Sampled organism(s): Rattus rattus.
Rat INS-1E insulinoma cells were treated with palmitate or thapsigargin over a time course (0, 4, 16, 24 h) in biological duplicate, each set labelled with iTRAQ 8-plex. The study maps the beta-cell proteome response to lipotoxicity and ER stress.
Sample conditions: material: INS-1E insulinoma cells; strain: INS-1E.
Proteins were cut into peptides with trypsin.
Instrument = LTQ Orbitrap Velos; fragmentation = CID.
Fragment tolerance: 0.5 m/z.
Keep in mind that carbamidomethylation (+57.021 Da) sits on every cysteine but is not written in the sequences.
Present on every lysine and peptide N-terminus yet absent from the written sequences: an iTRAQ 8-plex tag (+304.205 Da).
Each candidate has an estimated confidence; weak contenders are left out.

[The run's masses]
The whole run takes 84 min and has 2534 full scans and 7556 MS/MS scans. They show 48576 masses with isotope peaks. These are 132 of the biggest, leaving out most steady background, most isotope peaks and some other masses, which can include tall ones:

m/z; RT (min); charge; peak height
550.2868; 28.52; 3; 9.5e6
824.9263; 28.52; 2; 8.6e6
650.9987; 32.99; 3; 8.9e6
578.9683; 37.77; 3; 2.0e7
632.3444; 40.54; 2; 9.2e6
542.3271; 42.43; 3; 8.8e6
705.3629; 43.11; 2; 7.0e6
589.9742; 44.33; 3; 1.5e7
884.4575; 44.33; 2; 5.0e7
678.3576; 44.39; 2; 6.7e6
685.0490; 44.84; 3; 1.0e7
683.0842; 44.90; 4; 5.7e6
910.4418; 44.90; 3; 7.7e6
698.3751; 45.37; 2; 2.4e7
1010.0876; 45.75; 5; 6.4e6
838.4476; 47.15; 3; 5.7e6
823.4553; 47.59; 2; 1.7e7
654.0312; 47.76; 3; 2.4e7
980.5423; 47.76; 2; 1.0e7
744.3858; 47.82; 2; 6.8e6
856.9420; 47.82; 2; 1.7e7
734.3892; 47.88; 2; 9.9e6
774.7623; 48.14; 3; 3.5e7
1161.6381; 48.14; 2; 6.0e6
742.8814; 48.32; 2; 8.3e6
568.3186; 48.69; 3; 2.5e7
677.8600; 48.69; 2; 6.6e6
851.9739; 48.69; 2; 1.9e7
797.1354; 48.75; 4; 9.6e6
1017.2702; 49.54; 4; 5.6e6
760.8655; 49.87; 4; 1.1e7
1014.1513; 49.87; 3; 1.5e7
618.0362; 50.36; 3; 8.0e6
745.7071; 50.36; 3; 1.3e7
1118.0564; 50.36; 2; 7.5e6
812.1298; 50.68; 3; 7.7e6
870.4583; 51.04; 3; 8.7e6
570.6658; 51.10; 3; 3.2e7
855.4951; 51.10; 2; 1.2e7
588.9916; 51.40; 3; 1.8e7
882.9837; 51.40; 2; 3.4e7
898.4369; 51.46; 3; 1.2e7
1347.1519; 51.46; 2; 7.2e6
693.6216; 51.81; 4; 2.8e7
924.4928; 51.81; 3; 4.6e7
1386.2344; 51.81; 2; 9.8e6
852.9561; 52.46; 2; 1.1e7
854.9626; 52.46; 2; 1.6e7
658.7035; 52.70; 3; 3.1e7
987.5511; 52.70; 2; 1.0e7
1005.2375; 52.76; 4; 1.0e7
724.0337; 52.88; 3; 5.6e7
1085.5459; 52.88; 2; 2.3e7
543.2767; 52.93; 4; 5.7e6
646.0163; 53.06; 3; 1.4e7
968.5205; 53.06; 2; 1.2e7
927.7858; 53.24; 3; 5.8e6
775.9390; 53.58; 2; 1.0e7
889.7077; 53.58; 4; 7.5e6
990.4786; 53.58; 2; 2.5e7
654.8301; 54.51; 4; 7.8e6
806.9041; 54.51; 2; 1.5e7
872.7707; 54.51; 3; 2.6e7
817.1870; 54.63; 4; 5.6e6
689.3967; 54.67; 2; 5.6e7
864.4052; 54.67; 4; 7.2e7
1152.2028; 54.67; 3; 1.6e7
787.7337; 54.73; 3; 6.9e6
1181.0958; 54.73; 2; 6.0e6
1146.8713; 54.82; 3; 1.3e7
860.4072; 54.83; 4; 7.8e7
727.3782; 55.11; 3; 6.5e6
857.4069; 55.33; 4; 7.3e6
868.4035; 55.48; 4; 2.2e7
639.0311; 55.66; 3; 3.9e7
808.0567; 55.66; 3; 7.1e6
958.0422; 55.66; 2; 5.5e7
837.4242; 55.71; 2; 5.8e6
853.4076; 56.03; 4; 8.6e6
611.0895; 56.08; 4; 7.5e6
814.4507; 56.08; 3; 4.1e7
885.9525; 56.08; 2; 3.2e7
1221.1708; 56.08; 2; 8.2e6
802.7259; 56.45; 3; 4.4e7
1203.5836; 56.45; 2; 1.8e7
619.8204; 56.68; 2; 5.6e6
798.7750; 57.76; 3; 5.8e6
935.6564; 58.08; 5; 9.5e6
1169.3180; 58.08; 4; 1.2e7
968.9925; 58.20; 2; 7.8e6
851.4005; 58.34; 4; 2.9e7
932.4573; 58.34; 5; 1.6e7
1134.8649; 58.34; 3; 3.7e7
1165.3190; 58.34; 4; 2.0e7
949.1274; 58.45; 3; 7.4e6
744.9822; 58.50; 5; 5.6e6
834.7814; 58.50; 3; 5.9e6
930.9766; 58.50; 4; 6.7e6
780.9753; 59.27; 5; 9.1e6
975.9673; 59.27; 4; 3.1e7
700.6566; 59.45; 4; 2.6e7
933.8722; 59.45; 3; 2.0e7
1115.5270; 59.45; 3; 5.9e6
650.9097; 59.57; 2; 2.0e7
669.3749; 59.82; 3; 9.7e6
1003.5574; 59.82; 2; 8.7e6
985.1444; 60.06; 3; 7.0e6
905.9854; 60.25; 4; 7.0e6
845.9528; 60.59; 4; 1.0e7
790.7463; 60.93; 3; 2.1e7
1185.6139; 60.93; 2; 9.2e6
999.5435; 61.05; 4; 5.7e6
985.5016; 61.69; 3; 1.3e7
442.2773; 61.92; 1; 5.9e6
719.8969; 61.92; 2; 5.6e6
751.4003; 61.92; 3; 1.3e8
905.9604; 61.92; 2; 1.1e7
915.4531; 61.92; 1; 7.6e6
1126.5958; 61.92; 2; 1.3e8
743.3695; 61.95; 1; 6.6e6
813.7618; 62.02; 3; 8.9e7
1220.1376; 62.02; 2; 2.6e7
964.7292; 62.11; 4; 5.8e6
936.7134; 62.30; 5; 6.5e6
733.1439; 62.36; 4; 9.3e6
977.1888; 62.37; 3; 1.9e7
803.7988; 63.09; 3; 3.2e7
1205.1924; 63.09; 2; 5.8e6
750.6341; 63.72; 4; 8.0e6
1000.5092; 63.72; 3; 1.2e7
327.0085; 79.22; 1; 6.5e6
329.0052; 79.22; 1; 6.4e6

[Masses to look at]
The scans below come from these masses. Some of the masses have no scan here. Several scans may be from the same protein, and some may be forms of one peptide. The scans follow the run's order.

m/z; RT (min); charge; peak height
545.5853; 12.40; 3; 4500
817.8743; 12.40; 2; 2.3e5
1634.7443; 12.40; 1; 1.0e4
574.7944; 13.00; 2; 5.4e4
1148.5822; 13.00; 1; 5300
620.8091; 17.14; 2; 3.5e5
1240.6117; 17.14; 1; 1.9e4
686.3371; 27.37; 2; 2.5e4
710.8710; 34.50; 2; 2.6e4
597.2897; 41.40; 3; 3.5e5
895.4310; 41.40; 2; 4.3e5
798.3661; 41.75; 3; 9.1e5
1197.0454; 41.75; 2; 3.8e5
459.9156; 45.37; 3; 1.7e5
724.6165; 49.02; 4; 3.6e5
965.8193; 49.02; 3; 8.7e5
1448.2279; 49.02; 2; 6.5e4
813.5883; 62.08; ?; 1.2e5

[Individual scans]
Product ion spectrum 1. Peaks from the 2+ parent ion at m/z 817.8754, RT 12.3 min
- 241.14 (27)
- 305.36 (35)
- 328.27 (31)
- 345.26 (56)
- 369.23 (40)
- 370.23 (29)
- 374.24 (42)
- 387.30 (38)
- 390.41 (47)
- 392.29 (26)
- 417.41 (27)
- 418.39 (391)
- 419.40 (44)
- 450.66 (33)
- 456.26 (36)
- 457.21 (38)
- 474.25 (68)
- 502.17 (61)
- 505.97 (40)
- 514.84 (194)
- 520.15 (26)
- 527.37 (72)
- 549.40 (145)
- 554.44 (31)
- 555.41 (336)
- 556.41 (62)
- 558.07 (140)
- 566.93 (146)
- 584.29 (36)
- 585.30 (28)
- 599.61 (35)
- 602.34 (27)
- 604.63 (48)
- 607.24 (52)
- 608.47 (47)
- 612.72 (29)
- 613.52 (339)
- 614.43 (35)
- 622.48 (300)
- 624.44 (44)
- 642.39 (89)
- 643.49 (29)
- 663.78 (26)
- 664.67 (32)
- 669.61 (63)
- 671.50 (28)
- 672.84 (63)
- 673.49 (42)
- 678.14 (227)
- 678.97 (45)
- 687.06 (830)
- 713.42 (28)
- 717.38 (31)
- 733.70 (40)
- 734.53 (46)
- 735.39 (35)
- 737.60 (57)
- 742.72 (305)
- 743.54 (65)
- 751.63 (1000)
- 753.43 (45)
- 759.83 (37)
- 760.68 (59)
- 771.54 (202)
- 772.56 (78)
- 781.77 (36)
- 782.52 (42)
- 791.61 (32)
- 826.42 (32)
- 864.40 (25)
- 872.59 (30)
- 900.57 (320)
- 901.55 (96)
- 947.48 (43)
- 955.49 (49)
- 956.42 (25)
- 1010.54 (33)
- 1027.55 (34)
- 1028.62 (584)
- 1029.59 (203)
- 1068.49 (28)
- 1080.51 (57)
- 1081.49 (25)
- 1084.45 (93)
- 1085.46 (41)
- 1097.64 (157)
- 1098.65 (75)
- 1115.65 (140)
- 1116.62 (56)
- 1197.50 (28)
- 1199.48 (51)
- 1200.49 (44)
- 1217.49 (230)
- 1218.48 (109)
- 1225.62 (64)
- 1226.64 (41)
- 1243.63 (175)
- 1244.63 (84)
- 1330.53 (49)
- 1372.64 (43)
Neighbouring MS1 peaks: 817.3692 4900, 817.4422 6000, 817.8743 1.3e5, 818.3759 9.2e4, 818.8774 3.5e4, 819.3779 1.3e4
Ions assigned:
y3-18	374.24
a1	390.41
y3	392.29
b1	418.39
b1 M+1	419.40
b6(2+)	514.84
a2	527.37
b7-18(2+)	549.40
b2	555.41
b2 M+1	556.41
y5	607.24
b8-18(2+)	613.52
b8(2+)	622.48
b3-18	624.44
b3	642.39
b3 M+1	643.49
b9(2+)	687.06
y6-18	717.38
b10(2+)	751.63
b4-18	753.43
b4	771.54
b4 M+1	772.56
y7	864.40
a5	872.59
b5	900.57
b5 M+1	901.55
b6-18	1010.54
b6	1028.62
b6 M+1	1029.59
y9	1080.51
y9 M+1	1081.49
b7-18	1097.64
b7	1115.65
b7 M+1	1116.62
y10-18	1199.48
y10	1217.49
y10 M+1	1218.48
b8-18	1225.62
b8	1243.63
b8 M+1	1244.63
Hits: {"IHSEEQSQEED": "near certain, 99%"}
From: Zinc finger protein 37 (Zfp37, A0A8I6AAE9, Rattus norvegicus)

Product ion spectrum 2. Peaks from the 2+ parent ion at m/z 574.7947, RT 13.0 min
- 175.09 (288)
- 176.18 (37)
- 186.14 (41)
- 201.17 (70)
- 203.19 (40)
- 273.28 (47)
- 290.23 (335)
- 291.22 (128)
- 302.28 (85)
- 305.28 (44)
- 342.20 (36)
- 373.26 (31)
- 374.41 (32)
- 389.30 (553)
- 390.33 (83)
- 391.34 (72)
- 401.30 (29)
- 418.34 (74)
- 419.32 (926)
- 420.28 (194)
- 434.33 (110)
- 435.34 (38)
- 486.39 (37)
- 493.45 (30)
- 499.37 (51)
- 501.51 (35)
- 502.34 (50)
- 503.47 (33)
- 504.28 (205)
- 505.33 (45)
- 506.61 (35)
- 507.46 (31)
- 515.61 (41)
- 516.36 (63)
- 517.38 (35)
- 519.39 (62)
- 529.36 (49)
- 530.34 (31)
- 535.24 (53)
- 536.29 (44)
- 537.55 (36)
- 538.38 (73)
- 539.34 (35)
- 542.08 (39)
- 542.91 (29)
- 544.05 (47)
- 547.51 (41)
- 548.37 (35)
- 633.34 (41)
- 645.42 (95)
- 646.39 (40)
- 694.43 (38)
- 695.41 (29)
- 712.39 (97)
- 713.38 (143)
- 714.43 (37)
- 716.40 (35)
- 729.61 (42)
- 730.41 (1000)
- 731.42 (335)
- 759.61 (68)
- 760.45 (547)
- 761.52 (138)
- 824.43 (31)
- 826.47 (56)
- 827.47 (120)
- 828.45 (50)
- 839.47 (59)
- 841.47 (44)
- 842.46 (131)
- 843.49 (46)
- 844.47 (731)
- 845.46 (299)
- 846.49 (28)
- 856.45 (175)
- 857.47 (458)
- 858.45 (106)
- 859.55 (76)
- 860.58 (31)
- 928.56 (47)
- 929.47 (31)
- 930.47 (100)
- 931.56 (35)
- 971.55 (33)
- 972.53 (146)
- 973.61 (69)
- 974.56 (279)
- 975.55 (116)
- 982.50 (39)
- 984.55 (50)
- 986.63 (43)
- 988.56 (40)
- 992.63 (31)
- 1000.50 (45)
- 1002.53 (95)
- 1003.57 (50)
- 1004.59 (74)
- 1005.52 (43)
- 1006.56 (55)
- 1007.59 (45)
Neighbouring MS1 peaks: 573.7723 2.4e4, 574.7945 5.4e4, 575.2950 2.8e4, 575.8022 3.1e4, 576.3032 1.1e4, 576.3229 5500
Ions assigned:
y1	175.09
y2	290.23
y3	389.30
y3 M+1	390.33
b1	419.32
b1 M+1	420.28
y4-18	486.39
b2-17	499.37
y4	504.28
y4 M+1	505.33
b2	516.36
y5	633.34
b3	645.42
b3 M+1	646.39
y6-18	712.39
y6-17	713.38
y6-17 M+1	714.43
y6	730.41
y6 M+1	731.42
b4	760.45
b4 M+1	761.52
b5-18	841.47
b5-17	842.46
b5-17 M+1	843.49
b5	859.55
b5 M+1	860.58
b6	974.56
b6 M+1	975.55
Hits: {"NPEDVDR": "near certain, 99%"}
From: non-specific serine/threonine protein kinase (Csnk1e, Q99PS2, Rattus norvegicus)

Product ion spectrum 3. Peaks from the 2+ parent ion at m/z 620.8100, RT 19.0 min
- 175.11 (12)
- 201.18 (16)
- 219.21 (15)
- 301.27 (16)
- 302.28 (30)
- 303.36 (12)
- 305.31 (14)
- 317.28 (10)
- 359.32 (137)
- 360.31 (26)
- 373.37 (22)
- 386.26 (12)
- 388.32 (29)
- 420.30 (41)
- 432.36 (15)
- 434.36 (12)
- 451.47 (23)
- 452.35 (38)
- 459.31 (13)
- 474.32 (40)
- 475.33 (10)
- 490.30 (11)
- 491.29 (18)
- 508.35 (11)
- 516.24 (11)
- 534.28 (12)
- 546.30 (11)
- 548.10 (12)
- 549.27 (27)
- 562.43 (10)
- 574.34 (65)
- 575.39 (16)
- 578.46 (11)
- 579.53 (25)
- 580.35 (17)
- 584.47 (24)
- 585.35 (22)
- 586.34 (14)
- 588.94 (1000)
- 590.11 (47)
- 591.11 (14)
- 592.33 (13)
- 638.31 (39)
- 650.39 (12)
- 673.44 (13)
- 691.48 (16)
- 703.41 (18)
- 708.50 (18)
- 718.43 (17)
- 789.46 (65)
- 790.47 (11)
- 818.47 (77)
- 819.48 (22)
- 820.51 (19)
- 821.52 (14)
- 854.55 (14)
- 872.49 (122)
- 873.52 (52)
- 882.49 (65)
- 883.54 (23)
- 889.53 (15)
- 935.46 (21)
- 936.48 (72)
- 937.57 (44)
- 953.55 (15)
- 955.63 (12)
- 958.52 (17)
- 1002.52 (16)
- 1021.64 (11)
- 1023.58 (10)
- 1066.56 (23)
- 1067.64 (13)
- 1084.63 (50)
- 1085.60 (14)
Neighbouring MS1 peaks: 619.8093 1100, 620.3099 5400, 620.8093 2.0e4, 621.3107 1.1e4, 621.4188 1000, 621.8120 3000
Ions assigned:
y5(2+)	302.28
y3	359.32
y3 M+1	360.31
b1	452.35
y4	474.32
y4 M+1	475.33
b3	638.31
y7	789.46
y7 M+1	790.47
b5	882.49
b5 M+1	883.54
b6-18	935.46
b6-17	936.48
b6-17 M+1	937.57
b7	1066.56
b7 M+1	1067.64
Hits: {"M(ox)ADEDALR": "very likely, 90%"}
From: E3 ubiquitin protein ligase (Rnf20, D3ZYQ9, Rattus norvegicus)

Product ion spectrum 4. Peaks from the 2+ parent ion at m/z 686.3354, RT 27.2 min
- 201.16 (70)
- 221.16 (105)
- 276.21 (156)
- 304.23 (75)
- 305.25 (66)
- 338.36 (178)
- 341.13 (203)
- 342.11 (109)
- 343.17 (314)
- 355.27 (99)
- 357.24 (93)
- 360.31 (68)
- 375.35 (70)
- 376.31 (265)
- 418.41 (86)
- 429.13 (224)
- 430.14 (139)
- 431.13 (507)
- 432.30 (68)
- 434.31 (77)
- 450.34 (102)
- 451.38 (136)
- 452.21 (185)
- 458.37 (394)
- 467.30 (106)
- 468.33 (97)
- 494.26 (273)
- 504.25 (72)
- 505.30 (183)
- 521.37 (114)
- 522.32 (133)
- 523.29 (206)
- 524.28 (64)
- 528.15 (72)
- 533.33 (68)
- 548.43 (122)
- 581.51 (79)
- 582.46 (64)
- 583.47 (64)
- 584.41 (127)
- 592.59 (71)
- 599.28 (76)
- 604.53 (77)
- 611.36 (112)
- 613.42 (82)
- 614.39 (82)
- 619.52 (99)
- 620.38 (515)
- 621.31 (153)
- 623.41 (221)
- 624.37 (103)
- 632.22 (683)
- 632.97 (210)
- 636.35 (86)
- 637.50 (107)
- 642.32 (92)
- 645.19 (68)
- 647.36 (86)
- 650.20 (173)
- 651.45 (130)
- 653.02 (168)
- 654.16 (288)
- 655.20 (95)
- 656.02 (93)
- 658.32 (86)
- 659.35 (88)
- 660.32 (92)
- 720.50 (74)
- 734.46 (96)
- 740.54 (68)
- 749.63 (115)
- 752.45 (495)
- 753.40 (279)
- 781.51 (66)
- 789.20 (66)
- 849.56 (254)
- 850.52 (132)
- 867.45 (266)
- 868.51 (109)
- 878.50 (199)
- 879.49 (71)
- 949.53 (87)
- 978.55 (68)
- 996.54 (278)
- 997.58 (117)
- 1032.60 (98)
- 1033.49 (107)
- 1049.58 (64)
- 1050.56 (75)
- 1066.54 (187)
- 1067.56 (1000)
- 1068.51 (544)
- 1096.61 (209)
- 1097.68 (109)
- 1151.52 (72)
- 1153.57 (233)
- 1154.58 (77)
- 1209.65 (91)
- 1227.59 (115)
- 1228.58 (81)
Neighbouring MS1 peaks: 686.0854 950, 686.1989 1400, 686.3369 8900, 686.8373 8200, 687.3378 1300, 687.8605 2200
Ions assigned:
y2-18	304.23
b1	376.31
y7(2+)	434.31
y4	494.26
b2	505.30
b3	620.38
b3 M+1	621.31
y5	623.41
y5 M+1	624.37
y6-18	734.46
y6	752.45
y6 M+1	753.40
y7	867.45
y7 M+1	868.51
b5	878.50
b5 M+1	879.49
b6	949.53
y8-18	978.55
y8	996.54
y8 M+1	997.58
b7-18	1032.60
b7	1050.56
Hits: {"AEDEEATFR": "near certain, 99%"}
From: RCG29408 (Smim24, A6K880, Rattus norvegicus)

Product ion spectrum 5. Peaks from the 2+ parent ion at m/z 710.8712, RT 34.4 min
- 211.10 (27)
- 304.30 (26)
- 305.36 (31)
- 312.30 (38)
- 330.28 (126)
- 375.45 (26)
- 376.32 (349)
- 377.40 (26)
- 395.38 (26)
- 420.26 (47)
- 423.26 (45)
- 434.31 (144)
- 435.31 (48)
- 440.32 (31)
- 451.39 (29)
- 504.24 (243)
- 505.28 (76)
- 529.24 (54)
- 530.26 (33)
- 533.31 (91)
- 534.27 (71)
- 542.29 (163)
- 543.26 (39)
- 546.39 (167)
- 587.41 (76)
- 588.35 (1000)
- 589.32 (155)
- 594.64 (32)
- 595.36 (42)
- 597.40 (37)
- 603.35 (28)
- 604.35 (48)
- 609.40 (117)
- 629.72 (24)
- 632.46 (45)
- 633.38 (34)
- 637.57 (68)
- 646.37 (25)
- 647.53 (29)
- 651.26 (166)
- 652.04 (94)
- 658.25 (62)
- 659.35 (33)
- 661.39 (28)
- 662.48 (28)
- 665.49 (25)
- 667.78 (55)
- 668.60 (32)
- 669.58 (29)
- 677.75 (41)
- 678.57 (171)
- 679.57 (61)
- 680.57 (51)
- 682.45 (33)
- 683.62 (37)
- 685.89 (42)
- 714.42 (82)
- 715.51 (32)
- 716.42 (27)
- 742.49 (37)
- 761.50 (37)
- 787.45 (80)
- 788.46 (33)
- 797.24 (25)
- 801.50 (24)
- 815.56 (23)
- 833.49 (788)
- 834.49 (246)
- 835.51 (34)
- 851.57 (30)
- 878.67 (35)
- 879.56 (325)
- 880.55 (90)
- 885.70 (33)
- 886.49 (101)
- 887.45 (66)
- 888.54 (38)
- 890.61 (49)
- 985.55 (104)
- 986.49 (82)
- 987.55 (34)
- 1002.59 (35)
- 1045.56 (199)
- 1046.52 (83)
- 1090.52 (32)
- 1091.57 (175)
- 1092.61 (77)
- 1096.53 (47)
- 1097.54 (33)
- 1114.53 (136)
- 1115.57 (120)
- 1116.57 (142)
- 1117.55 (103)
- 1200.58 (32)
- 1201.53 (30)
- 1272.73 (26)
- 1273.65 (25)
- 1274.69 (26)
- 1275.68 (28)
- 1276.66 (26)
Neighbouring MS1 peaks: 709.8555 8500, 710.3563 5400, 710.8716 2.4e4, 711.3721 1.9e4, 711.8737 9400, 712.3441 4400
Ions assigned:
y3-18	312.30
y3	330.28
b1	376.32
b1 M+1	377.40
y5	542.29
y5 M+1	543.26
b8(2+)	546.39
b3	588.35
b3 M+1	589.32
y6-18	661.39
b5	742.49
y8-18	815.56
y8	833.49
y8 M+1	834.49
a6	851.57
b6	879.56
b6 M+1	880.55
y10	1045.56
y10 M+1	1046.52
b8	1091.57
b8 M+1	1092.61
Hits: {"APDPGHPDPLT": "near certain, 99%"}
From: F-BAR and double SH3 domains protein 1 (Fchsd1, A6J3E2, Rattus norvegicus)

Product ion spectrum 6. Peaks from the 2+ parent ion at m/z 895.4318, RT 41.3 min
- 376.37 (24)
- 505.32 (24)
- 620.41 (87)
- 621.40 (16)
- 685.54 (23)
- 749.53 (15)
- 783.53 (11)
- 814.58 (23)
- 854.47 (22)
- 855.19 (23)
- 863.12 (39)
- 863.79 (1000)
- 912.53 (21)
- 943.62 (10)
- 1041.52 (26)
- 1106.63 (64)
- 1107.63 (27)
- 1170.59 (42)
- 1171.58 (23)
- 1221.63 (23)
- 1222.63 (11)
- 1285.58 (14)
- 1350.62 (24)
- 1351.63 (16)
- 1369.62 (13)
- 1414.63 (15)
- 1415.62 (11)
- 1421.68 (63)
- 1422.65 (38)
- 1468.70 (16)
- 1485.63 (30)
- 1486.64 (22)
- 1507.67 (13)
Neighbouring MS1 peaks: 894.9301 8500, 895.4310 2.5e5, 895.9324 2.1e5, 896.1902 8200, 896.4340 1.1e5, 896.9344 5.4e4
Ions assigned:
b1	376.37
b2	505.32
b3	620.41
b3 M+1	621.40
b4	783.53
b5	912.53
b6	1041.52
y9	1170.59
y9 M+1	1171.58
b9	1369.62
b10	1468.70
Hits: {"AEDYEESLQVM(ox)R": "very likely, 90%"}
From: Kinesin family member 23 (Kif23, A0A8I6GJ20, Rattus norvegicus)

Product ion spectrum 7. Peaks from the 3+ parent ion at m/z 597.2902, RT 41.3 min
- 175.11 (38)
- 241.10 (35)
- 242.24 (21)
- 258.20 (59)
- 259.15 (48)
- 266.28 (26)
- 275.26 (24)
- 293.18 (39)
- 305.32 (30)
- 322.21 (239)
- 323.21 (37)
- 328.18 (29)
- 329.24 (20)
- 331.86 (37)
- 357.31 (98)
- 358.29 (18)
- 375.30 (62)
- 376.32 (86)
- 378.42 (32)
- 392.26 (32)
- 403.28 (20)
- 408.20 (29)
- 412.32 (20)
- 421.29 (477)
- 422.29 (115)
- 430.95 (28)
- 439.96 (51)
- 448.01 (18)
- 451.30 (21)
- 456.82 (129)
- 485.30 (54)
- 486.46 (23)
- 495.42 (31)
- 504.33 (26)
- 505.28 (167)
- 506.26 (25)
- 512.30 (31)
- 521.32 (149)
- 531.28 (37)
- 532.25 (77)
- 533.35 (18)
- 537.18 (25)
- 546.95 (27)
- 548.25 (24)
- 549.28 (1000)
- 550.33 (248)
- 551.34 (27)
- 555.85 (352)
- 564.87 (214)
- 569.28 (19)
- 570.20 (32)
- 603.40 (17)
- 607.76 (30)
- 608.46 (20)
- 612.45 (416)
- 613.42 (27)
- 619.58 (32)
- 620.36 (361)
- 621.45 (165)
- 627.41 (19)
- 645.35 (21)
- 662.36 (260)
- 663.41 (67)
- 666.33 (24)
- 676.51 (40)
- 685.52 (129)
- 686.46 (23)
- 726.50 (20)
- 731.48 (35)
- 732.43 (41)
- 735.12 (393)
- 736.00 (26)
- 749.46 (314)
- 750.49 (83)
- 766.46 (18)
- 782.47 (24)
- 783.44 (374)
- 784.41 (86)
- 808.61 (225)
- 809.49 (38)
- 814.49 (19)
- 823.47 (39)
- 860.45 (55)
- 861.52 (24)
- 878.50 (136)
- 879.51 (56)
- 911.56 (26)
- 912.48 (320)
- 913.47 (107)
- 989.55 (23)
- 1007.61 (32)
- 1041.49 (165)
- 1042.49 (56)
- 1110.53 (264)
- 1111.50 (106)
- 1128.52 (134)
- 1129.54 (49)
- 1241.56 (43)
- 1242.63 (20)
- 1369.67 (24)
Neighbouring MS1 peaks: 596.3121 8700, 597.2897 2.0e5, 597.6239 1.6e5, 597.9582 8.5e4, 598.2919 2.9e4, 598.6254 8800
Same neutral mass as scan 6, at another charge and at about the same time. Recurring here: that scan's b1, b2, b3, b4, b5, b6 and b9.
Ions assigned:
y1	175.11
y2	322.21
y6(2+)	375.30
b1	376.32
y3-18	403.28
y3	421.29
y3 M+1	422.29
y7(2+)	439.96
b5(2+)	456.82
y8(2+)	504.33
b2	505.28
b2 M+1	506.26
b6-18(2+)	512.30
b6(2+)	521.32
y4-18	531.28
y4-17	532.25
y4-17 M+1	533.35
y4	549.28
y4 M+1	550.33
b7-18(2+)	555.85
b7(2+)	564.87
b8-18(2+)	612.45
b3	620.36
y5-17	645.35
y5	662.36
y5 M+1	663.41
b9(2+)	685.52
y6-18	731.48
y6-17	732.43
b10(2+)	735.12
y6	749.46
y6 M+1	750.49
b4	783.44
b4 M+1	784.41
b11(2+)	808.61
y7-18	860.45
y7-18 M+1	861.52
y7	878.50
y7 M+1	879.51
b5	912.48
b5 M+1	913.47
y8-18	989.55
y8	1007.61
b6	1041.49
b6 M+1	1042.49
b7-18	1110.53
b7-18 M+1	1111.50
b7	1128.52
b7 M+1	1129.54
b8	1241.56
b8 M+1	1242.63
b9	1369.67
Hits: {"AEDYEESLQVM(ox)R": "near certain, 99%"}
From: Kinesin family member 23 (Kif23, A0A8I6GJ20, Rattus norvegicus)

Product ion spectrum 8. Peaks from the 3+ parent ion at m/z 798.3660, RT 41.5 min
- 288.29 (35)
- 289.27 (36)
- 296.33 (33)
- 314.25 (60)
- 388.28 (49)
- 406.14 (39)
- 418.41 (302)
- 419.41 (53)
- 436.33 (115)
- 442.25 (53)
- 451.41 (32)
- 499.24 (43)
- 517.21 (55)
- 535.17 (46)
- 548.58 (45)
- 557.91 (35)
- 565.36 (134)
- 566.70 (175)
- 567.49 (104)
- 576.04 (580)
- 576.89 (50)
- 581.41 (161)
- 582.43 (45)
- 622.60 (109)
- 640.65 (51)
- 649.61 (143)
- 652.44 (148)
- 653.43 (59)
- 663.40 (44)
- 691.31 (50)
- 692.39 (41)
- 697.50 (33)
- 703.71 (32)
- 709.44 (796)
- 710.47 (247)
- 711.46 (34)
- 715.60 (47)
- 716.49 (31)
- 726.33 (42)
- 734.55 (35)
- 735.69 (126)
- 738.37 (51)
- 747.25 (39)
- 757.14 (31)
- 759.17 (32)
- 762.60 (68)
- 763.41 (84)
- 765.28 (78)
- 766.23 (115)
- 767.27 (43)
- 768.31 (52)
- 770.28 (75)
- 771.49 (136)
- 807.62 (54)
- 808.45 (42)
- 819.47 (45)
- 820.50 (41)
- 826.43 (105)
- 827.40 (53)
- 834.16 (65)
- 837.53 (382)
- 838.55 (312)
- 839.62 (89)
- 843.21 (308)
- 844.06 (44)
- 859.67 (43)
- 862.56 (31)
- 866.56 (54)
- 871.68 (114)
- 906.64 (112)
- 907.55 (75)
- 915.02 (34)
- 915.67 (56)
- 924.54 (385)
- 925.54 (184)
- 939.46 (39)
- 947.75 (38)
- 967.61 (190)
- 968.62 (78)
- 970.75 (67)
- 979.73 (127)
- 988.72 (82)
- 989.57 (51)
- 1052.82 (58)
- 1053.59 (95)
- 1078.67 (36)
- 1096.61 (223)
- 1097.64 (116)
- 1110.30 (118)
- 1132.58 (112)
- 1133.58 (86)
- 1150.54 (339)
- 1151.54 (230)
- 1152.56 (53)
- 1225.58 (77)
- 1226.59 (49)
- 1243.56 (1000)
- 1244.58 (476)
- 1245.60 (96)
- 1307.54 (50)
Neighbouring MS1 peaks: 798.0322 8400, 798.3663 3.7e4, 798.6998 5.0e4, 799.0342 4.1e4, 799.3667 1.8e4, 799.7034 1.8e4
Ions assigned:
y2	289.27
b1	418.41
b1 M+1	419.41
y3	436.33
y4	565.36
y11(2+)	576.04
b2	581.41
b2 M+1	582.43
b7(2+)	622.60
y12(2+)	649.61
y5	652.44
y5 M+1	653.43
y6	709.44
y6 M+1	710.47
b9(2+)	735.69
y7-17	763.41
y8-18	819.47
y8	837.53
b12(2+) or y15(2+)	843.21
b13(2+)	871.68
b14(2+)	915.02
y9	924.54
y9 M+1	925.54
b5	967.61
b5 M+1	968.62
b15(2+) or y17-18(2+)	979.73
y17(2+)	988.72
y10	1053.59
b6-18	1078.67
b6	1096.61
b6 M+1	1097.64
b17(2+)	1110.30
y11-18	1132.58
y11-18 M+1	1133.58
y11	1150.54
y11 M+1	1151.54
b7	1243.56
b7 M+1	1244.58
Hits: {"IYQEEEM(ox)PESGAGSEFNR": "near certain, 99%"}
From: General transcription factor IIF subunit 1 (Gtf2f1, Q6AY96, Rattus norvegicus)

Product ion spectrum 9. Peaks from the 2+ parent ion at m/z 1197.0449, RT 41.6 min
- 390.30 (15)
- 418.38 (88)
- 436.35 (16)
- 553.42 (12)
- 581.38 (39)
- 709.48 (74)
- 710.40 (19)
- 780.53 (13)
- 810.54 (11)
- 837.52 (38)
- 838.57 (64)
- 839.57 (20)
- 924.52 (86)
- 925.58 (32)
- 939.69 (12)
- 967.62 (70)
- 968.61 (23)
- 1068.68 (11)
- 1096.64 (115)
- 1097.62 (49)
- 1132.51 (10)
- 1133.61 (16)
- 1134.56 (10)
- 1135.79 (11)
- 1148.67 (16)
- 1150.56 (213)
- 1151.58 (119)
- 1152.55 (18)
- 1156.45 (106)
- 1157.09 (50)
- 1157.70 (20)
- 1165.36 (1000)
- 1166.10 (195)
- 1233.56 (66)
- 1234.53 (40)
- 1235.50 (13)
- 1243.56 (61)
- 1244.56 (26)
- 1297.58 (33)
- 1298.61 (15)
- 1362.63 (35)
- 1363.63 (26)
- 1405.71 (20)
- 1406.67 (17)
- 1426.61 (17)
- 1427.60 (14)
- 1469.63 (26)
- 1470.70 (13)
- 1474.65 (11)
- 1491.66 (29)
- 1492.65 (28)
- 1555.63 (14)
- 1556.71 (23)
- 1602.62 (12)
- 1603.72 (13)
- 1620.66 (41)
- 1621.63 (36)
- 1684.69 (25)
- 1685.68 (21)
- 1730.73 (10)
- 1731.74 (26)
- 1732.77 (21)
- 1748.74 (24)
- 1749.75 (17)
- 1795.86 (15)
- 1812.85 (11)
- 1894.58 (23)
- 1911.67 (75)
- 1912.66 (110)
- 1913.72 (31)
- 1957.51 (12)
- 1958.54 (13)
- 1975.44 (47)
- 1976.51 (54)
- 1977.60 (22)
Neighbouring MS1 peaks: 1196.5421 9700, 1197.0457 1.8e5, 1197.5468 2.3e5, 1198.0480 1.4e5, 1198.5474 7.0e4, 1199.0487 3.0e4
The same neutral mass as scan 8, in a different charge state and at about the same time. Shared peaks include that scan's b2, b5, b6, b7, y3, y8, y9 and y11.
Ions assigned:
b1	418.38
y3	436.35
a2	553.42
b2	581.38
y8	837.52
b4	838.57
b4 M+1	839.57
y9	924.52
y9 M+1	925.58
b5	967.62
b5 M+1	968.61
b6	1096.64
b6 M+1	1097.62
y11	1150.56
y11 M+1	1151.58
b7	1243.56
b7 M+1	1244.56
y12	1297.58
y12 M+1	1298.61
b9	1469.63
b9 M+1	1470.70
b10	1556.71
y15	1684.69
y15 M+1	1685.68
Hits: {"IYQEEEM(ox)PESGAGSEFNR": "near certain, 99%"}
From: General transcription factor IIF subunit 1 (Gtf2f1, Q6AY96, Rattus norvegicus)

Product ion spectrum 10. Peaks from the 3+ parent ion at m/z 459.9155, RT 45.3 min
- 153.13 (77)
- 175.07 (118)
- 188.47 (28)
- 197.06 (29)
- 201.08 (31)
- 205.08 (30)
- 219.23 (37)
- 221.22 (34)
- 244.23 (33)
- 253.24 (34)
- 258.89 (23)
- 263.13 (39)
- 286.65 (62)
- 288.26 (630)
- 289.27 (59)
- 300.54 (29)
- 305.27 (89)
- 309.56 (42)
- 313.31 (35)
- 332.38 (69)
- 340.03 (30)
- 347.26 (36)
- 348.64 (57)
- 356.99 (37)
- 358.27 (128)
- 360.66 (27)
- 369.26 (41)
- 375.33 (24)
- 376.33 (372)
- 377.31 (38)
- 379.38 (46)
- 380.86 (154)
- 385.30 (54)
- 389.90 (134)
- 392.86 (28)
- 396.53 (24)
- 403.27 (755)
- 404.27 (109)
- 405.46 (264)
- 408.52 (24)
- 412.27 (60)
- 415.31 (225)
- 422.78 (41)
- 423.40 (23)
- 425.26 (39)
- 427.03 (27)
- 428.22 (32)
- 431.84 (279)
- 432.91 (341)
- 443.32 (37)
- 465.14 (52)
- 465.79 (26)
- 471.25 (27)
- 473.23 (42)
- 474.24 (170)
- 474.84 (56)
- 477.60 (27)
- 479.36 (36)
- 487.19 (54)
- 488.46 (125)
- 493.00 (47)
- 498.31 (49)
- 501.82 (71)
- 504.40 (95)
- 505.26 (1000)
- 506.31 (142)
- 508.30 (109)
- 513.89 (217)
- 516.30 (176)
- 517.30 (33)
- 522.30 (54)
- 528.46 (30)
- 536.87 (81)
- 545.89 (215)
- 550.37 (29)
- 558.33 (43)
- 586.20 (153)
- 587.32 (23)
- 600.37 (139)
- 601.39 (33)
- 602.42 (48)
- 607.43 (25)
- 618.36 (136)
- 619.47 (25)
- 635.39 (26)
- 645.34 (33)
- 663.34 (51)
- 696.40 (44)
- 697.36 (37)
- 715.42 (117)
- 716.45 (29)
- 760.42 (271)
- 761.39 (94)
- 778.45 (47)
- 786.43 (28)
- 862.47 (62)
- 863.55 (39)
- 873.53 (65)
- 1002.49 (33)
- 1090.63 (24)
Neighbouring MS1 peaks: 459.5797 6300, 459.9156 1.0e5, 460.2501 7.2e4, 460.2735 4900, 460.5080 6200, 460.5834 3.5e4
Ions assigned:
y1	175.07
y2	288.26
b4(2+)	358.27
b1	376.33
b1 M+1	377.31
y6(2+)	380.86
y3	403.27
y3 M+1	404.27
b5(2+)	431.84
b6(2+)	488.46
y8(2+)	501.82
b2	505.26
b2 M+1	506.31
y4	516.30
y4 M+1	517.30
b7-18(2+)	536.87
b7(2+)	545.89
b3-18	600.37
b3-18 M+1	601.39
b3	618.36
b3 M+1	619.47
y5	663.34
b4	715.42
b4 M+1	716.45
y6	760.42
y6 M+1	761.39
b5	862.47
b5 M+1	863.55
y7	873.53
y8	1002.49
b7	1090.63
Hits: {"AEID(-h2o)M(ox)LDIR": "very likely, 85%"}
From: a variant or close relative of Annexin A4 (Anxa4, P55260, Rattus norvegicus)

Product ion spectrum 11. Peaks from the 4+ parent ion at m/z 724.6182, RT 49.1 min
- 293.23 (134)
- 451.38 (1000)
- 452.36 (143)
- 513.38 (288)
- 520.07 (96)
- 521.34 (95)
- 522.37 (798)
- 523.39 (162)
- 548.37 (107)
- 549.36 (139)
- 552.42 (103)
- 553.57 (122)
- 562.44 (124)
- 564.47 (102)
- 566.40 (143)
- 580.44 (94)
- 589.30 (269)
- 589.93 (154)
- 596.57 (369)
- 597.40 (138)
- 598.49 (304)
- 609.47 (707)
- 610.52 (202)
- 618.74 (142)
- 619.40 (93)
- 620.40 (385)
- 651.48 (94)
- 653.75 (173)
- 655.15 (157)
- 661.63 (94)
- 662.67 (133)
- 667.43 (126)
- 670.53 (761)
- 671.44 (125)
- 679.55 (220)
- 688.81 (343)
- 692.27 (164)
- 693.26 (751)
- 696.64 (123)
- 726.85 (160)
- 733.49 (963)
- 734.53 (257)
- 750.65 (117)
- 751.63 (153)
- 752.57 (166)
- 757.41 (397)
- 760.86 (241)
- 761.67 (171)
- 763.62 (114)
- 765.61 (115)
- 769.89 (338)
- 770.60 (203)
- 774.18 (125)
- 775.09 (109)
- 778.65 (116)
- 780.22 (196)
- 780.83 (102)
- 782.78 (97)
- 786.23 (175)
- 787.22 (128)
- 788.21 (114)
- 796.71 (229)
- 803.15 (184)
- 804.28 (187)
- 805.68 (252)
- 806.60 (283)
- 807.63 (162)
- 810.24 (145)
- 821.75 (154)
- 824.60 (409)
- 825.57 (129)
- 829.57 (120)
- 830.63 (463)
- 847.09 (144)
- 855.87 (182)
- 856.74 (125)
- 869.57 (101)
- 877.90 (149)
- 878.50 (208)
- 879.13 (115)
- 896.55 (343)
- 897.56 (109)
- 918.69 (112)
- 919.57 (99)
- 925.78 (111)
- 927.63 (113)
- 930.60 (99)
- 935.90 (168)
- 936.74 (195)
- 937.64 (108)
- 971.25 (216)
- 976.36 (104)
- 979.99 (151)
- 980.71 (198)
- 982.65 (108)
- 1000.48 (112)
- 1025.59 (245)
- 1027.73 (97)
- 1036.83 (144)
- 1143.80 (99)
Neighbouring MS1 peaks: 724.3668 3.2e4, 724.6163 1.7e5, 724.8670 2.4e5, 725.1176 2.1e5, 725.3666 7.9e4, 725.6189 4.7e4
Ions assigned:
y1	451.38
y1 M+1	452.36
a2	521.34
y2	522.37
y2 M+1	523.39
b2	549.36
y3	609.47
y3 M+1	610.52
b3	620.40
y10(2+)	662.67
b4	733.49
b4 M+1	734.53
y12(2+)	769.89
y13(2+)	805.68
y5	824.60
y5 M+1	825.57
b12(2+)	830.63
b5	896.55
b5 M+1	897.56
y6	937.64
b15(2+)	979.99
b6	1025.59
Hits: {"DEAIYECTATNSLGEINTSAK": "near certain, 99%"}
From: Receptor-type tyrosine-protein phosphatase F (Ptprf, Q64604, Rattus norvegicus)

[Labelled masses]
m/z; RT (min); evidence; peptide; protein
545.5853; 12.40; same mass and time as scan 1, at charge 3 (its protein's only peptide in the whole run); IHSEEQSQEED; Zfp37 (rests on one peptide)
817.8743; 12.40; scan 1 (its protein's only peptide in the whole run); IHSEEQSQEED; Zfp37 (rests on one peptide)
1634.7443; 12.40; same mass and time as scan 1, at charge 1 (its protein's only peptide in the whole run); IHSEEQSQEED; Zfp37 (rests on one peptide)
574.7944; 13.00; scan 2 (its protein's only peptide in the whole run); NPEDVDR; Csnk1e (rests on one peptide)
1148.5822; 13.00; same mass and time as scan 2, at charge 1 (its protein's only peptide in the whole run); NPEDVDR; Csnk1e (rests on one peptide)
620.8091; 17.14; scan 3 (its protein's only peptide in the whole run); M(ox)ADEDALR; Rnf20 (rests on one peptide)
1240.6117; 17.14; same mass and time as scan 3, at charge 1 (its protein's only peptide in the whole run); M(ox)ADEDALR; Rnf20 (rests on one peptide)
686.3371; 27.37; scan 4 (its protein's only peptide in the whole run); AEDEEATFR; Smim24 (rests on one peptide)
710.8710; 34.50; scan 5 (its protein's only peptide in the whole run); APDPGHPDPLT; Fchsd1 (rests on one peptide)
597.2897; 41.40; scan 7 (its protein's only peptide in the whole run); AEDYEESLQVM(ox)R; Kif23 (rests on one peptide)
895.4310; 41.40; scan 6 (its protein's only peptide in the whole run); AEDYEESLQVM(ox)R; Kif23 (rests on one peptide)
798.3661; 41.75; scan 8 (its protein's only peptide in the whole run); IYQEEEM(ox)PESGAGSEFNR; Gtf2f1 (rests on one peptide)
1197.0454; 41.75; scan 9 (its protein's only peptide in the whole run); IYQEEEM(ox)PESGAGSEFNR; Gtf2f1 (rests on one peptide)
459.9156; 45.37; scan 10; AEID(-h2o)M(ox)LDIR; a variant or close relative of Anxa4
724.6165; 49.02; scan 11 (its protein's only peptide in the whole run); DEAIYECTATNSLGEINTSAK; Ptprf (rests on one peptide)
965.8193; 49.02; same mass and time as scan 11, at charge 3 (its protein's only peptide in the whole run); DEAIYECTATNSLGEINTSAK; Ptprf (rests on one peptide)
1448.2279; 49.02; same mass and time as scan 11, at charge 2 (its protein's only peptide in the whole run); DEAIYECTATNSLGEINTSAK; Ptprf (rests on one peptide)
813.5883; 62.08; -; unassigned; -